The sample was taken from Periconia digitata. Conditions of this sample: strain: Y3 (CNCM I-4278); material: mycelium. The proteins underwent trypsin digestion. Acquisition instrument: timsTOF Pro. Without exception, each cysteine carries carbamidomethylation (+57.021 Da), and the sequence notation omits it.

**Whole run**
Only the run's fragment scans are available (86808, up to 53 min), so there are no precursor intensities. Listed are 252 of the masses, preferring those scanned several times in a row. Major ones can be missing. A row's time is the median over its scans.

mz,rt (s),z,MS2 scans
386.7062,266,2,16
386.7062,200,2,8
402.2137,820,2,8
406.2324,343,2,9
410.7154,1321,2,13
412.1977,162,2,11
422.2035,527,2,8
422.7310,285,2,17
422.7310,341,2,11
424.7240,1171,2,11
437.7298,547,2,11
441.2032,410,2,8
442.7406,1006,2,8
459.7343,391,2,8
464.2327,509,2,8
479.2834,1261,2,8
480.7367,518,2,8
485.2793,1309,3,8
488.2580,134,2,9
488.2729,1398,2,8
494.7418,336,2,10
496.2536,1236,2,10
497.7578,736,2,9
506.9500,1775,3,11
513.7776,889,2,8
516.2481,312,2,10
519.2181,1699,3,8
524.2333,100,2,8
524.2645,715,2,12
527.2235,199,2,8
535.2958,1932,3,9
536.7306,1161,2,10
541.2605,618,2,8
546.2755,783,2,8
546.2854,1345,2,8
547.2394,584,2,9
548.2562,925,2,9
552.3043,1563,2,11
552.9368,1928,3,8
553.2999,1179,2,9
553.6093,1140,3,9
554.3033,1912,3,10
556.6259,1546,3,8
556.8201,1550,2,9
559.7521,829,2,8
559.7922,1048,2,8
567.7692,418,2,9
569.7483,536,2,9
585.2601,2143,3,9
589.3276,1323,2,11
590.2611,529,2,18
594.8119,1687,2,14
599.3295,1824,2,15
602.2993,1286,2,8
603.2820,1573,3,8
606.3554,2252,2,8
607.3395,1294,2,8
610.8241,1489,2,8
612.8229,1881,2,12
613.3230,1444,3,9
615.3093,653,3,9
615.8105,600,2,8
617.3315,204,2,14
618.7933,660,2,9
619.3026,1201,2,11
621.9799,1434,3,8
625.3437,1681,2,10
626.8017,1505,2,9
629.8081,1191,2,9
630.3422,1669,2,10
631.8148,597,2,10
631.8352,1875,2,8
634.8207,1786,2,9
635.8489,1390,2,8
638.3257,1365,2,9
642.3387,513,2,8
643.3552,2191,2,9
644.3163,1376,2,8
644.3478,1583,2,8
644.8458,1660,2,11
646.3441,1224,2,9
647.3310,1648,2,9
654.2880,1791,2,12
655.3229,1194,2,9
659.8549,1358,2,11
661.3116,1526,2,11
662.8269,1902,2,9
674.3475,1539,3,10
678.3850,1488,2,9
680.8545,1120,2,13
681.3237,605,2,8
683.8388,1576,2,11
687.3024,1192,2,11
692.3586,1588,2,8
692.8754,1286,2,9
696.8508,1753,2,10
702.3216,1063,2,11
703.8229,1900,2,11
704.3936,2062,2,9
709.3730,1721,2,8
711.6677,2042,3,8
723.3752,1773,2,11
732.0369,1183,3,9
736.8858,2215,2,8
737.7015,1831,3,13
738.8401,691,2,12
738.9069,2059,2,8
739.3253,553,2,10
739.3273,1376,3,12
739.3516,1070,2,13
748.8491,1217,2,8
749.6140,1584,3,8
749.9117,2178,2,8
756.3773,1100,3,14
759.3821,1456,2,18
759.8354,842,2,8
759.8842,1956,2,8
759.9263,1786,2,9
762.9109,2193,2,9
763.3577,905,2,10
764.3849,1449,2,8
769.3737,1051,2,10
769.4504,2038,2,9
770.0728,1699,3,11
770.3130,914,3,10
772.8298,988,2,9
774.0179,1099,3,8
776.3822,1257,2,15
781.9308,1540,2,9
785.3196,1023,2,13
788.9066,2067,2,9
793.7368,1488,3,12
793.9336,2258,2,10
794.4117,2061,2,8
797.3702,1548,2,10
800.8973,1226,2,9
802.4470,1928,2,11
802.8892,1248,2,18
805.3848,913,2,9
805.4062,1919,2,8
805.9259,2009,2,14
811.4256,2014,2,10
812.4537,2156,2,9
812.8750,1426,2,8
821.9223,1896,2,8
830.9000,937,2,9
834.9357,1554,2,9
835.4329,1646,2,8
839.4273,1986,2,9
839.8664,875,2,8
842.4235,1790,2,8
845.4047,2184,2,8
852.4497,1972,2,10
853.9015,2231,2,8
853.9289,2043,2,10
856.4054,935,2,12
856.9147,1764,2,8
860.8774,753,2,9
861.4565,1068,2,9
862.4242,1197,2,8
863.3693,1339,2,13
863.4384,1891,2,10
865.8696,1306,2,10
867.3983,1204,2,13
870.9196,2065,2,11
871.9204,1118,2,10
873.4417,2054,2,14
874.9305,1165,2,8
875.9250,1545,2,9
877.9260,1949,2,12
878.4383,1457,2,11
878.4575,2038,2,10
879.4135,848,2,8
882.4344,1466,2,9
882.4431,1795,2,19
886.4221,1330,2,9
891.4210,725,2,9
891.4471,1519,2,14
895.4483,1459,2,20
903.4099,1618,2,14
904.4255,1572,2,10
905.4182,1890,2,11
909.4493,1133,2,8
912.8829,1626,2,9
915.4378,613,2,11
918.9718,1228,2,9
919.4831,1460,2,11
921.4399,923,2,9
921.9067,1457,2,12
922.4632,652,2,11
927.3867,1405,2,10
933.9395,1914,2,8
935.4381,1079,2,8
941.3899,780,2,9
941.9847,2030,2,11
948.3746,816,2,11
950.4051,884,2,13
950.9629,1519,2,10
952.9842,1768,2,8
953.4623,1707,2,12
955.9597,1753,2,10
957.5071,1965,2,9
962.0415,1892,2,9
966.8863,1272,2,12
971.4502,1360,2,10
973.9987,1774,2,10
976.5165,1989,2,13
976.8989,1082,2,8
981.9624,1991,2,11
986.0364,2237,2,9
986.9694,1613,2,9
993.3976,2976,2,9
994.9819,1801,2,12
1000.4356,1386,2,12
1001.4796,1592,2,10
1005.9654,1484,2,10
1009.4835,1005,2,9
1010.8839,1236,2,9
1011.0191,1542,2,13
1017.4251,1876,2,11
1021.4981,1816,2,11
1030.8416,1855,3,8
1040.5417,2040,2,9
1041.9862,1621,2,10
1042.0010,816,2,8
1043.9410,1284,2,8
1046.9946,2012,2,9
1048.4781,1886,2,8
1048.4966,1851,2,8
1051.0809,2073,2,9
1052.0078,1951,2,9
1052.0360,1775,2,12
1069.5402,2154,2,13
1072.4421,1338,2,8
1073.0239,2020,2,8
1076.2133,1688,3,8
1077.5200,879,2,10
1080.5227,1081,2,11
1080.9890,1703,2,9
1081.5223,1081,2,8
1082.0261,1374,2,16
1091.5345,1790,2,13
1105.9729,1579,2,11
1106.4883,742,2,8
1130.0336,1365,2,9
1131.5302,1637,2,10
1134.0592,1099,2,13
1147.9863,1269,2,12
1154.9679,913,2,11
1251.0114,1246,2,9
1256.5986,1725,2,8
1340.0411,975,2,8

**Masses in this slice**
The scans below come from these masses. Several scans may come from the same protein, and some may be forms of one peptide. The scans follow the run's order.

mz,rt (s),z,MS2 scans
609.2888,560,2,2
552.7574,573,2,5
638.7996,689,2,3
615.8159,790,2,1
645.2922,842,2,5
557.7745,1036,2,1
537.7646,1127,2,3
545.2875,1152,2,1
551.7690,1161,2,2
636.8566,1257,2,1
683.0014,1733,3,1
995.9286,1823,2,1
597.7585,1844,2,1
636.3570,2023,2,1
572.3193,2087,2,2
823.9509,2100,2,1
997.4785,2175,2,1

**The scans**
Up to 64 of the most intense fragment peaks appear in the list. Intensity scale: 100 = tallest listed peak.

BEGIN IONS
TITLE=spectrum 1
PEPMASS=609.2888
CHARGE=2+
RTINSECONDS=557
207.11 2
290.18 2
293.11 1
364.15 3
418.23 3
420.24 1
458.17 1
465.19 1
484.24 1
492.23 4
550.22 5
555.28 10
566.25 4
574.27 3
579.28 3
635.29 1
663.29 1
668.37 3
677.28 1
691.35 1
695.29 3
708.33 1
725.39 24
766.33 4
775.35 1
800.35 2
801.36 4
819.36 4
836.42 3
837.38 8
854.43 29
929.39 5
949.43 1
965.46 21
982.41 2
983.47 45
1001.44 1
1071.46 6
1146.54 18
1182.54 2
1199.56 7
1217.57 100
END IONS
Explained peaks:
418.23,y4
555.28,y5
668.37,y6
725.39,y7
854.43,y8
983.47,y9
492.23,y9²⁺
1146.54,y10
364.15,b3
550.22,b5
663.29,b6
800.35,b7
929.39,b8
1071.46,b10
836.42,y8-H2O
965.46,y9-H2O
982.41,b9-H2O
207.11,a2
1217.57,prec
293.11,internal-YE
Sequence: AYEEGLHEAAK - high

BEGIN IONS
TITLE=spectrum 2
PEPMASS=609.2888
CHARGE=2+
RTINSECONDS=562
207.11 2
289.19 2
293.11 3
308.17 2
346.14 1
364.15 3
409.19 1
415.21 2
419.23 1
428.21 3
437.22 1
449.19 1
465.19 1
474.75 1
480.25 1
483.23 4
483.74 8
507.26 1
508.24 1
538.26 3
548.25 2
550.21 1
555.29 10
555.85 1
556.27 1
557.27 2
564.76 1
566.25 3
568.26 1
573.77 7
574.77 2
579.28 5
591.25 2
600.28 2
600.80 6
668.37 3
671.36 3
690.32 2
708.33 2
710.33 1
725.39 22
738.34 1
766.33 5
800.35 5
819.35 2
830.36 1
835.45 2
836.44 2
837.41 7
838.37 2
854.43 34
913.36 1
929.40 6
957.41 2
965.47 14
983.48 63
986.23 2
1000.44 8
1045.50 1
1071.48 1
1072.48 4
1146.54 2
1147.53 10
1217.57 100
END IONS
Same precursor as scan 1 and at about the same time. Shared peaks include that scan's b8, b10, y5, y6, y7, y8, y9 and y10.
Explained peaks:
289.19,y3
555.29,y5
668.37,y6
725.39,y7
854.43,y8
983.48,y9
1146.54,y10
573.77,y10²⁺
364.15,b3
550.21,b5
800.35,b7
929.40,b8
1000.44,b9
1071.48,b10
538.26,y5-NH3
837.41,y8-NH3
965.47,y9-H2O
483.23,y9-H2O²⁺
564.76,y10-H2O²⁺
346.14,b3-H2O
600.28,prec-H2O²⁺
1217.57,prec
308.17,internal-GLH
Sequence: AYEEGLHEAAK - high

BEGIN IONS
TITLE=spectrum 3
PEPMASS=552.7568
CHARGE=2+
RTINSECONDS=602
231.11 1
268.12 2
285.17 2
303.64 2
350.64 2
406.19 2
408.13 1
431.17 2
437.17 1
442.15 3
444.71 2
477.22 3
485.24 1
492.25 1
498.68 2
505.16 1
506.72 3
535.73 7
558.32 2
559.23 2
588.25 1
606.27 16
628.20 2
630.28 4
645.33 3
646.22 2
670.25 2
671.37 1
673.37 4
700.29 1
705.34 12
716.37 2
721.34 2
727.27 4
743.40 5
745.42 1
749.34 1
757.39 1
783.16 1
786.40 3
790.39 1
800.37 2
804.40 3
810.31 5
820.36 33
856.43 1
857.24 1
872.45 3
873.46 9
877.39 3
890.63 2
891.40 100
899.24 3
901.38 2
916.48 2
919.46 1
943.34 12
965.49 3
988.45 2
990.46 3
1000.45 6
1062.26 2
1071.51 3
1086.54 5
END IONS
Explained peaks:
406.19,y4
606.27,y6
303.64,y6²⁺
705.34,y7
820.36,y8
891.40,y9
990.46,y10
588.25,y6-H2O
268.12,b3-NH3
Sequence: NVADVEASGDK - high

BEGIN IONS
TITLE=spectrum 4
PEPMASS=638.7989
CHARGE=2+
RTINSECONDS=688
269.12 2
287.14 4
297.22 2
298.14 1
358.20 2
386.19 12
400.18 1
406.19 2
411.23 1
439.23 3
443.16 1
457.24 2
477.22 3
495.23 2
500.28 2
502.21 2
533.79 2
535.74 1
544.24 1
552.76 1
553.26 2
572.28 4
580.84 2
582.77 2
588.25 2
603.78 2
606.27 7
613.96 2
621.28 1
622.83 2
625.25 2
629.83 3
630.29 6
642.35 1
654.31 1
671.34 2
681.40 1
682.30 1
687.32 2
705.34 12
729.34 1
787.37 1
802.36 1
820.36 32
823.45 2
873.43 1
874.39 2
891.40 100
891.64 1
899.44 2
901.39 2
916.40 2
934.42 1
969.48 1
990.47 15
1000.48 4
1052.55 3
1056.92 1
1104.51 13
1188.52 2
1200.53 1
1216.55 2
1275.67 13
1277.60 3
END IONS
Compared with scan 3, this peptide measures about 172.08 Da heavier. Shared peaks include scan 3's y4, y6, y7, y8, y9 and y10.
Explained peaks:
406.19,y4
477.22,y5
606.27,y6
705.34,y7
820.36,y8
891.40,y9
990.47,y10
1104.51,y11
552.76,y11²⁺
287.14,b3
386.19,b4
457.24,b5
671.34,b7
588.25,y6-H2O
687.32,y7-H2O
802.36,y8-H2O
544.24,y11-NH3²⁺
1188.52,y12-NH3
439.23,b5-H2O
654.31,b7-NH3
358.20,a4
630.29,prec-NH3²⁺
400.18,internal-NVAD
Sequence: ATNVADVEASGDK - high

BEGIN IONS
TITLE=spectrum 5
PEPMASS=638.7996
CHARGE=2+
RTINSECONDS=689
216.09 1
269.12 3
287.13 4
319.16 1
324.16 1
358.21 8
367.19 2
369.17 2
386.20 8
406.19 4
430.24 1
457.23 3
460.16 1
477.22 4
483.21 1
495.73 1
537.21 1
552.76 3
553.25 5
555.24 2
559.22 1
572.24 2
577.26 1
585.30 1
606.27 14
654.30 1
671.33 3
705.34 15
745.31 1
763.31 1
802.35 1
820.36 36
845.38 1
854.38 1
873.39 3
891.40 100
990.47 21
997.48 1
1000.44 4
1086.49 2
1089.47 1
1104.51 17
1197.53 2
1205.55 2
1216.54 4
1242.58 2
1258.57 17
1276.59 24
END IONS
The same precursor as scan 4 and at about the same time. Shared peaks include that scan's y5, y6, y7, y8, y9, y10, y11 and y11²⁺.
Explained peaks:
319.16,y3
406.19,y4
477.22,y5
606.27,y6
705.34,y7
820.36,y8
891.40,y9
990.47,y10
495.73,y10²⁺
1104.51,y11
552.76,y11²⁺
1205.55,y12
287.13,b3
386.20,b4
457.23,b5
671.33,b7
802.35,y8-H2O
873.39,y9-H2O
1086.49,y11-H2O
269.12,b3-H2O
369.17,b4-NH3
654.30,b7-NH3
854.38,b9-NH3
358.21,a4
1276.59,prec
Sequence: ATNVADVEASGDK - high

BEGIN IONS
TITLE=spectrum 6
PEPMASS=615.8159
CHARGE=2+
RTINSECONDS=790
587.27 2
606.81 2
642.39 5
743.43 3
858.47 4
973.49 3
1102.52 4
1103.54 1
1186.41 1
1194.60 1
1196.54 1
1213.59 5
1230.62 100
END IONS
Explained peaks:
642.39,y6
743.43,y7
858.47,y8
973.49,y9
606.81,prec-H2O²⁺
Sequence: KEDDTPILGSR - fairly high

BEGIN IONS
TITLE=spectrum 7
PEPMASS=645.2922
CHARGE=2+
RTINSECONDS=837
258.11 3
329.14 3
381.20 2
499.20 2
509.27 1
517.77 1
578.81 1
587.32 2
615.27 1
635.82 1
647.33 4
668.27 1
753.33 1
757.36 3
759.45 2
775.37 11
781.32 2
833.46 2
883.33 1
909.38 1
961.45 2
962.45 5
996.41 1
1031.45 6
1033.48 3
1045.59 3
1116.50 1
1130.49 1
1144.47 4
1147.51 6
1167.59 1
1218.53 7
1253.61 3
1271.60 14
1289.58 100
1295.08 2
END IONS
Explained peaks:
509.27,y4
775.37,y6
961.45,y7
1147.51,y9
258.11,b3
781.32,b7
909.38,b8
996.41,b9
757.36,y6-H2O
1130.49,y9-NH3
753.33,a7
1289.58,prec
Sequence: AADAWEHQSFK - high

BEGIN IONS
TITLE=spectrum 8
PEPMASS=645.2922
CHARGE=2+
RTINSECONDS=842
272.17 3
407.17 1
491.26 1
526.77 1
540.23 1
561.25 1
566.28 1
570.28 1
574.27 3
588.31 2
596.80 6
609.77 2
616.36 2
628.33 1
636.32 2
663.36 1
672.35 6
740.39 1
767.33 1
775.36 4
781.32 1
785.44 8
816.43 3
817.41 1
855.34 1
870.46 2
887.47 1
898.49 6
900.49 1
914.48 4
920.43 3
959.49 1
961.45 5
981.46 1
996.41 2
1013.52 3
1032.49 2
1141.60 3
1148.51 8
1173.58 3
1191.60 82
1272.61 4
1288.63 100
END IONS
Same precursor as scan 7 and at about the same time. Recurring here: scan 7's b7, b9, y6 and y7.
Explained peaks:
775.36,y6
961.45,y7
1032.49,y8
574.27,y9²⁺
781.32,b7
996.41,b9
491.26,y4-H2O
628.33,y5-H2O
Sequence: AADAWEHQSFK - fairly high

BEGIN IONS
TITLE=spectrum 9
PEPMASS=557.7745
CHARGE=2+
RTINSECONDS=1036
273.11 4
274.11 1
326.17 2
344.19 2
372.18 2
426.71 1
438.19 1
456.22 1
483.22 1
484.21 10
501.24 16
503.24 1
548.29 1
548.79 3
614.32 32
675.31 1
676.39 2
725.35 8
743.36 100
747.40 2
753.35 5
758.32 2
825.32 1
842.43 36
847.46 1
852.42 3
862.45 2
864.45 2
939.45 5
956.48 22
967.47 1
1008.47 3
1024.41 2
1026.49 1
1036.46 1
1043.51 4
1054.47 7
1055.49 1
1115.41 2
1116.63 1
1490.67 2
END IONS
Explained peaks:
501.24,y3
614.32,y4
743.36,y5
842.43,y6
956.48,y7
1043.51,y8
372.18,b4
725.35,y5-H2O
939.45,y7-NH3
1026.49,y8-NH3
483.22,b5-H2O
344.19,a4
Sequence: ASNVEIYYR - high

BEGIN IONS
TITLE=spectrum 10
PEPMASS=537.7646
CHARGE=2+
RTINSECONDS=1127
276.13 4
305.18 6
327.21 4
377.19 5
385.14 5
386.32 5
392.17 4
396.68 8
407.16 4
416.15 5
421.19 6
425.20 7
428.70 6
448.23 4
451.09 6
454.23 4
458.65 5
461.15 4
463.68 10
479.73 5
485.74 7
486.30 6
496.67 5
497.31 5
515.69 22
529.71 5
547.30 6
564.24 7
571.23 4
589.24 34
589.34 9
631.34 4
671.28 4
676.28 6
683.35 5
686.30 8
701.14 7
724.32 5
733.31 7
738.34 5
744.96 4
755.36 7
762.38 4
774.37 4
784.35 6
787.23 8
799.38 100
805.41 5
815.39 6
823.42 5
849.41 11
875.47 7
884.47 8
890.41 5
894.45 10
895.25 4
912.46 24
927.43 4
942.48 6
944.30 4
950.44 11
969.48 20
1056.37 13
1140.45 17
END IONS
Explained peaks:
486.30,y5
589.24,b5
686.30,b6
799.38,b7
912.46,b8
969.48,b9
571.23,b5-H2O
894.45,b8-H2O
448.23,b8-NH3²⁺
884.47,a8
461.15,internal-EDDT
Sequence: KEDDTPILGS - high

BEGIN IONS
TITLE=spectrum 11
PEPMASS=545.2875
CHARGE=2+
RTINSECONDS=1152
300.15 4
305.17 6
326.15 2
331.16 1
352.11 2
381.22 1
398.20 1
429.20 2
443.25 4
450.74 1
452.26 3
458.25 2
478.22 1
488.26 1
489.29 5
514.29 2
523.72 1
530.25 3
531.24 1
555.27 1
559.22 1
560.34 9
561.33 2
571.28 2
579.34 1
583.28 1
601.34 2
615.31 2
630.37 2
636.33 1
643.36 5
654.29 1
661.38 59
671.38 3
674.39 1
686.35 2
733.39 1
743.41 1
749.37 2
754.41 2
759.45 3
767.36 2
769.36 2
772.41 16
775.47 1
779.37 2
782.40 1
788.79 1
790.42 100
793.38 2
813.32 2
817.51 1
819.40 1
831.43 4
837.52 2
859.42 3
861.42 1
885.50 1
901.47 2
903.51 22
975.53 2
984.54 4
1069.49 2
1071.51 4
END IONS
Explained peaks:
560.34,y6
661.38,y7
790.42,y8
903.51,y9
452.26,y9²⁺
300.15,b3
429.20,b4
530.25,b5
643.36,y7-H2O
772.41,y8-H2O
885.50,y9-H2O
443.25,y9-H2O²⁺
583.28,b6-H2O
Sequence: DAIETAAISAK - medium

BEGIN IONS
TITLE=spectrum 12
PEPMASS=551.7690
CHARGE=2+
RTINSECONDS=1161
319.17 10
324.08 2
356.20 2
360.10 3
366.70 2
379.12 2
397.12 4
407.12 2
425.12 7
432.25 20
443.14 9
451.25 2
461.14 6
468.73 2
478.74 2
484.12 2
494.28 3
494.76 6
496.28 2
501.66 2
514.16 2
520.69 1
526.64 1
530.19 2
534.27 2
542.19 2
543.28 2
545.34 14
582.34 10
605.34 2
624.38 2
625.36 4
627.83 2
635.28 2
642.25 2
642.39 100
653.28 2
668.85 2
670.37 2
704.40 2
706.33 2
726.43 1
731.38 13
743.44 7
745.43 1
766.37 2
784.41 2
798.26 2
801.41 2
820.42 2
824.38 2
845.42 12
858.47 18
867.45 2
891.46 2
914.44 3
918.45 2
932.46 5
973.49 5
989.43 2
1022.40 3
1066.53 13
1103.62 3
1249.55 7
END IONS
Against scan 6, this peptide measures about 128.09 Da lighter. Shared peaks include that scan's y6, y7, y8 and y9.
Explained peaks:
319.17,y3
432.25,y4
545.34,y5
642.39,y6
743.44,y7
858.47,y8
973.49,y9
360.10,b3
461.14,b4
624.38,y6-H2O
625.36,y6-NH3
443.14,b4-H2O
Sequence: EDDTPILGSR - high

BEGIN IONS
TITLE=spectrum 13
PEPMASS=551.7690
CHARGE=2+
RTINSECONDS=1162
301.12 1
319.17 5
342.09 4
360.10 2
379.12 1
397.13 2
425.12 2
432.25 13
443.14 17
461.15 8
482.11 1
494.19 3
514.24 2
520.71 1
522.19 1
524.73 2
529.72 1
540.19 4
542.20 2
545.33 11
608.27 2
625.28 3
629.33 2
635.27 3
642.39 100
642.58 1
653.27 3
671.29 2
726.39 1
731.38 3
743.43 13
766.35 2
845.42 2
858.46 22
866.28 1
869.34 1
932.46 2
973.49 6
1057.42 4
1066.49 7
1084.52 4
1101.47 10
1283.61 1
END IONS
The same precursor as scan 12 and at about the same time. Shared peaks include scan 12's b4, y3, y4, y5, y6, y7, y8 and y9.
Explained peaks:
319.17,y3
432.25,y4
545.33,y5
642.39,y6
743.43,y7
858.46,y8
973.49,y9
360.10,b3
461.15,b4
671.29,b6
342.09,b3-H2O
443.14,b4-H2O
540.19,b5-H2O
653.27,b6-H2O
766.35,b7-H2O
Sequence: EDDTPILGSR - high

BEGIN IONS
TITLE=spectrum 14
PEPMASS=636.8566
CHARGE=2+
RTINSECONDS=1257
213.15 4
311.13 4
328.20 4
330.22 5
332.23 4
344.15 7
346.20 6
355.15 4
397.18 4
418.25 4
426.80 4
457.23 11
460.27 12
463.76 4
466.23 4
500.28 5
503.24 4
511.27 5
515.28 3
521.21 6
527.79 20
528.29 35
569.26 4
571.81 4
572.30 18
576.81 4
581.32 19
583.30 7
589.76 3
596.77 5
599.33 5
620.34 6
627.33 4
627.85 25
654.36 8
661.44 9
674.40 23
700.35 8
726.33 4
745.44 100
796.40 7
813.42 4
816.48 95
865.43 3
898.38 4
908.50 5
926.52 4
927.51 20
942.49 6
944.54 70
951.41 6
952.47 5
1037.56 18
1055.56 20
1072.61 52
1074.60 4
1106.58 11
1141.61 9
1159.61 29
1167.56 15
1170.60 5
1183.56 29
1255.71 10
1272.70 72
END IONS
Explained peaks:
460.27,y4
674.40,y6
745.44,y7
816.48,y8
944.54,y9
1072.61,y10
1159.61,y11
457.23,b4
700.35,b7
942.49,b9
926.52,y9-H2O
927.51,y9-NH3
463.76,y9-H2O²⁺
1055.56,y10-NH3
527.79,y10-H2O²⁺
528.29,y10-NH3²⁺
1141.61,y11-H2O
571.81,y11-NH3²⁺
581.32,b6-H2O
796.40,b8-NH3
627.85,prec-H2O²⁺
1272.70,prec
344.15,internal-SQQ
Sequence: LSQQAATIEALK - high

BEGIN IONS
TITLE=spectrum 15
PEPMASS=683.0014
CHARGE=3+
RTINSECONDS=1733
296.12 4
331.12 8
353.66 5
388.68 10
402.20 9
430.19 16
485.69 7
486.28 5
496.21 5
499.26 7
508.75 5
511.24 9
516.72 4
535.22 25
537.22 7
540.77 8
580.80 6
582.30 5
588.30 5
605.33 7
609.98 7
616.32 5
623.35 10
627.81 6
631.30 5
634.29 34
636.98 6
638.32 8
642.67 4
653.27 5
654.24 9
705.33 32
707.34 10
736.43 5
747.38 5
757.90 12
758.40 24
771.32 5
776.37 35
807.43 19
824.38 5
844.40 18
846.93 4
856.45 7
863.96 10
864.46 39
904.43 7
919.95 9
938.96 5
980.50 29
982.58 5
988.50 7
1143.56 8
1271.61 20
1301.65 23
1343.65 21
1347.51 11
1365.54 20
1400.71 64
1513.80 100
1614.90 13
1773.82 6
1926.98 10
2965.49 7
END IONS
Explained peaks:
535.22,y4
634.29,y5
705.33,y6
776.37,y7
388.68,y7²⁺
904.43,y8
1773.82,y15
486.28,b5
623.35,b6
736.43,b7
980.50,b9
1143.56,b10
1271.61,b11
707.34,b13²⁺
605.33,b6-H2O
627.81,b11-NH3²⁺
Sequence: ATTLVHLEDYQAAVECAR - high

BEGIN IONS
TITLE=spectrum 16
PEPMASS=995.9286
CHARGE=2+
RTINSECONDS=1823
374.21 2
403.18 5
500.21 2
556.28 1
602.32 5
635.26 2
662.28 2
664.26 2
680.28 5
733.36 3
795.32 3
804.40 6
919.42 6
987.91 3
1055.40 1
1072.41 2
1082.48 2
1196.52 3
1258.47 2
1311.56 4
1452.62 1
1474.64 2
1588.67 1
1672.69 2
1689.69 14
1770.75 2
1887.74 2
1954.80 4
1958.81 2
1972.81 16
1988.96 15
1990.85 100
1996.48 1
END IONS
Explained peaks:
374.21,y3
602.32,y5
733.36,y6
804.40,y7
919.42,y8
1082.48,y9
1196.52,y10
1311.56,y11
1474.64,y12
1588.67,y13
1689.69,y14
403.18,b4
680.28,b6
795.32,b7
1072.41,b9
1258.47,b11
1672.69,y14-NH3
1770.75,y15-H2O
662.28,b6-H2O
1055.40,b9-NH3
Sequence: DSVTNYDNYDAMDLAQR - high

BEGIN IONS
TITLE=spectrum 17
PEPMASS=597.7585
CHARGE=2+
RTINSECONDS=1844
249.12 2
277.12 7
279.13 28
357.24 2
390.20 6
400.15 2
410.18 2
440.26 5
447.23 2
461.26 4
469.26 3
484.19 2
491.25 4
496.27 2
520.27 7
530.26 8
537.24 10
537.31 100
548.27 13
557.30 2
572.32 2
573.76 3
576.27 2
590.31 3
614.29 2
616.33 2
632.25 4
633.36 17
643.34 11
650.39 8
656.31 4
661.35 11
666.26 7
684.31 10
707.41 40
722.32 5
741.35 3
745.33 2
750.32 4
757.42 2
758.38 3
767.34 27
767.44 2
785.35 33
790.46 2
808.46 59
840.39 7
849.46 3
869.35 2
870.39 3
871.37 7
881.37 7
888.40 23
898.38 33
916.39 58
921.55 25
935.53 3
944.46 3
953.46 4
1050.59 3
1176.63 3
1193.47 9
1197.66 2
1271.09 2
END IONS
Explained peaks:
279.13,y2
537.24,b5
684.31,b6
785.35,b7
916.39,b8
767.34,b7-H2O
898.38,b8-H2O
656.31,a6
888.40,a8
Sequence: NGLHDFTMPY - medium

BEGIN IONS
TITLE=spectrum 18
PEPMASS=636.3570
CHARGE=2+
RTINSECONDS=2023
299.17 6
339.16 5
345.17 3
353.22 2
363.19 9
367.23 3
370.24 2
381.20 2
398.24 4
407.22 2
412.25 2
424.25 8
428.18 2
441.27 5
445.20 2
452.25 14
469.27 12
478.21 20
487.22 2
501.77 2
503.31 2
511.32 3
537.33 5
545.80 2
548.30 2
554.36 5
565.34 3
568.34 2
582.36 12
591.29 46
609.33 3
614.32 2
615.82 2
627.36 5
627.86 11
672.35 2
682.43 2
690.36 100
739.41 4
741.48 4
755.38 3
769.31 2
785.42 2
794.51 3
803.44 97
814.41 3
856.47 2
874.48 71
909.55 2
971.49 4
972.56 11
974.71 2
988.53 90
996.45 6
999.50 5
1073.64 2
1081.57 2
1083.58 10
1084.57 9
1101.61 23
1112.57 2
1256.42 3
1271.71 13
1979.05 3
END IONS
Explained peaks:
363.19,y3
478.21,y4
591.29,y5
690.36,y6
803.44,y7
874.48,y8
988.53,y9
1101.61,y10
398.24,b4
469.27,b5
582.36,b6
794.51,b8
909.55,b9
345.17,y3-H2O
672.35,y6-H2O
785.42,y7-H2O
856.47,y8-H2O
971.49,y9-NH3
1083.58,y10-H2O
1084.57,y10-NH3
381.20,b4-NH3
452.25,b5-NH3
565.34,b6-NH3
370.24,a4
554.36,a6
627.36,prec-H2O²⁺
627.86,prec-NH3²⁺
1271.71,prec
412.25,internal-LLNA
Sequence: GLLNAIVIDESK - high

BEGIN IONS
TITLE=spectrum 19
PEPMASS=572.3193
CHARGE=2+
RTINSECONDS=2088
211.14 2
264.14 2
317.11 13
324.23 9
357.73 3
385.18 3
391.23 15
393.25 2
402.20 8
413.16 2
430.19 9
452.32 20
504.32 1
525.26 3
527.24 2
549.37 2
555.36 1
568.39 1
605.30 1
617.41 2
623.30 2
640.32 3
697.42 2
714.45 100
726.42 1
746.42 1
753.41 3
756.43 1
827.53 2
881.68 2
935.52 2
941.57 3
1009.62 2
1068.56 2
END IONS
Explained peaks:
391.23,y3
504.32,y4
617.41,y5
714.45,y6
357.73,y6²⁺
827.53,y7
941.57,y8
317.11,b3
430.19,b4
527.24,b5
640.32,b6
753.41,b7
697.42,y6-NH3
413.16,b4-NH3
623.30,b6-NH3
402.20,a4
324.23,internal-IPL
452.32,internal-PLIK
Sequence: SDNIPLIKPF - high

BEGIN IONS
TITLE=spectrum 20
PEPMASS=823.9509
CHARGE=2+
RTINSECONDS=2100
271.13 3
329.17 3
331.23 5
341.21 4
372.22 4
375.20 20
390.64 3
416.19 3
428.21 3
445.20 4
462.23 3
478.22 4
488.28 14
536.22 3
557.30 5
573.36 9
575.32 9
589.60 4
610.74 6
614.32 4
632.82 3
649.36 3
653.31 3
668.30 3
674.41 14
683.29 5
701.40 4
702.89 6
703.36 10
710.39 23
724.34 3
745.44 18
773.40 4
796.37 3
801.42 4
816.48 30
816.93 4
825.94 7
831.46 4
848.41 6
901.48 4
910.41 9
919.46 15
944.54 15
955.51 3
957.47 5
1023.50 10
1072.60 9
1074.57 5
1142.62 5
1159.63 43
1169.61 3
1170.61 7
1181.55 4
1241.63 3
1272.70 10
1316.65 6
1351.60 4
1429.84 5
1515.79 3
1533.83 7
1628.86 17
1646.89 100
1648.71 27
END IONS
Against scan 14, the neutral mass is about 374.19 Da heavier. Recurring here: that scan's y6, y7, y8, y9, y10 and y11.
Explained peaks:
331.23,y3
573.36,y5
674.41,y6
745.44,y7
816.48,y8
944.54,y9
1072.60,y10
1159.63,y11
1272.70,y12
710.39,y13²⁺
1533.83,y14
375.20,b3
488.28,b4
575.32,b5
1074.57,b10
1142.62,y11-NH3
701.40,y13-H2O²⁺
1515.79,y14-H2O
557.30,b5-H2O
955.51,b9-H2O
1169.61,b11-H2O
1170.61,b11-NH3
462.23,internal-NFLS
Sequence: INFLSQQAATIEALK - high

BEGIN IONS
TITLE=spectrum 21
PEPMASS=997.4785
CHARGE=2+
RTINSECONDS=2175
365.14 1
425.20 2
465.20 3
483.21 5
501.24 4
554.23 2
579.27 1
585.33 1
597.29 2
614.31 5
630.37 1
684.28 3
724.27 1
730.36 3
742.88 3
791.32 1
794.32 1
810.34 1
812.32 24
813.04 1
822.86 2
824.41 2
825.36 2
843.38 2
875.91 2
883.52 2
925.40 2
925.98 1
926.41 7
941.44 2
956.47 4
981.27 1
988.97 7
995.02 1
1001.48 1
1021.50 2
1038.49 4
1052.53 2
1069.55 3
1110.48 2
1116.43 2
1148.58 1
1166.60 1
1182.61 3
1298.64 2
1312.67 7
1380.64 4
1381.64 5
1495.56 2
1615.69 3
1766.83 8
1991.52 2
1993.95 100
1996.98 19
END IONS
Explained peaks:
425.20,y3
554.23,y4
812.32,y6
925.40,y7
1038.49,y8
1380.64,y11
501.24,b5
614.31,b6
843.38,b8
956.47,b9
1069.55,b10
1182.61,b11
794.32,y6-H2O
483.21,b5-H2O
597.29,b6-NH3
825.36,b8-H2O
1052.53,b10-NH3
988.97,prec-NH3²⁺
1993.95,prec
1381.64,y11 iso1
Sequence: EVNSALNDLLIEEEDYK - fairly high

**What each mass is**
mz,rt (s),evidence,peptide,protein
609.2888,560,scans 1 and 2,AYEEGLHEAAK,Clathrin heavy chain (A0A9W4XRF2)
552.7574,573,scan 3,NVADVEASGDK,Clathrin heavy chain (A0A9W4XRF2)
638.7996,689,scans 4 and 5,ATNVADVEASGDK,Clathrin heavy chain (A0A9W4XRF2)
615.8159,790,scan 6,KEDDTPILGSR,Clathrin heavy chain (A0A9W4XRF2)
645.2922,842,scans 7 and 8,AADAWEHQSFK,Clathrin heavy chain (A0A9W4XRF2)
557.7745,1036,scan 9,ASNVEIYYR,Clathrin heavy chain (A0A9W4XRF2)
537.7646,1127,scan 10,KEDDTPILGS,Clathrin heavy chain (A0A9W4XRF2)
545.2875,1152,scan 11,DAIETAAISAK (uncertain),"Clathrin heavy chain (A0A9W4XRF2), if the peptide is right"
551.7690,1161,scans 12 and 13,EDDTPILGSR,Clathrin heavy chain (A0A9W4XRF2)
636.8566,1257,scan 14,LSQQAATIEALK,Clathrin heavy chain (A0A9W4XRF2)
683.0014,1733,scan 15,ATTLVHLEDYQAAVECAR,Clathrin heavy chain (A0A9W4XRF2)
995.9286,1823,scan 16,DSVTNYDNYDAMDLAQR,Clathrin heavy chain (A0A9W4XRF2)
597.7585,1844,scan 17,NGLHDFTMPY (uncertain),"Clathrin heavy chain (A0A9W4XRF2), if the peptide is right"
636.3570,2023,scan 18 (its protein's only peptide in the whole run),GLLNAIVIDESK,ornithine aminotransferase (A0A9W4UTL7) (rests on one peptide)
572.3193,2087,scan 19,SDNIPLIKPF,Clathrin heavy chain (A0A9W4XRF2)
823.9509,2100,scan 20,INFLSQQAATIEALK,Clathrin heavy chain (A0A9W4XRF2)
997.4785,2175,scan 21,EVNSALNDLLIEEEDYK,Clathrin heavy chain (A0A9W4XRF2)

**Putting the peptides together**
- Scans 1, 2, 3, 4, 5, 6, 7, 8, 9, 10, 12, 13, 14, 15, 16, 19, 20 and 21: 14 peptides of Clathrin heavy chain (PDIGIT_LOCUS14676, A0A9W4XRF2). These scans cover residues 1202-1225, 1238-1255, 1392-1402, 1408-1416, 1452-1461, 1472-1488, 1492-1508, 1610-1624 and 1640-1650 of its 1683 residues. Scans 11 and 17 may belong here too.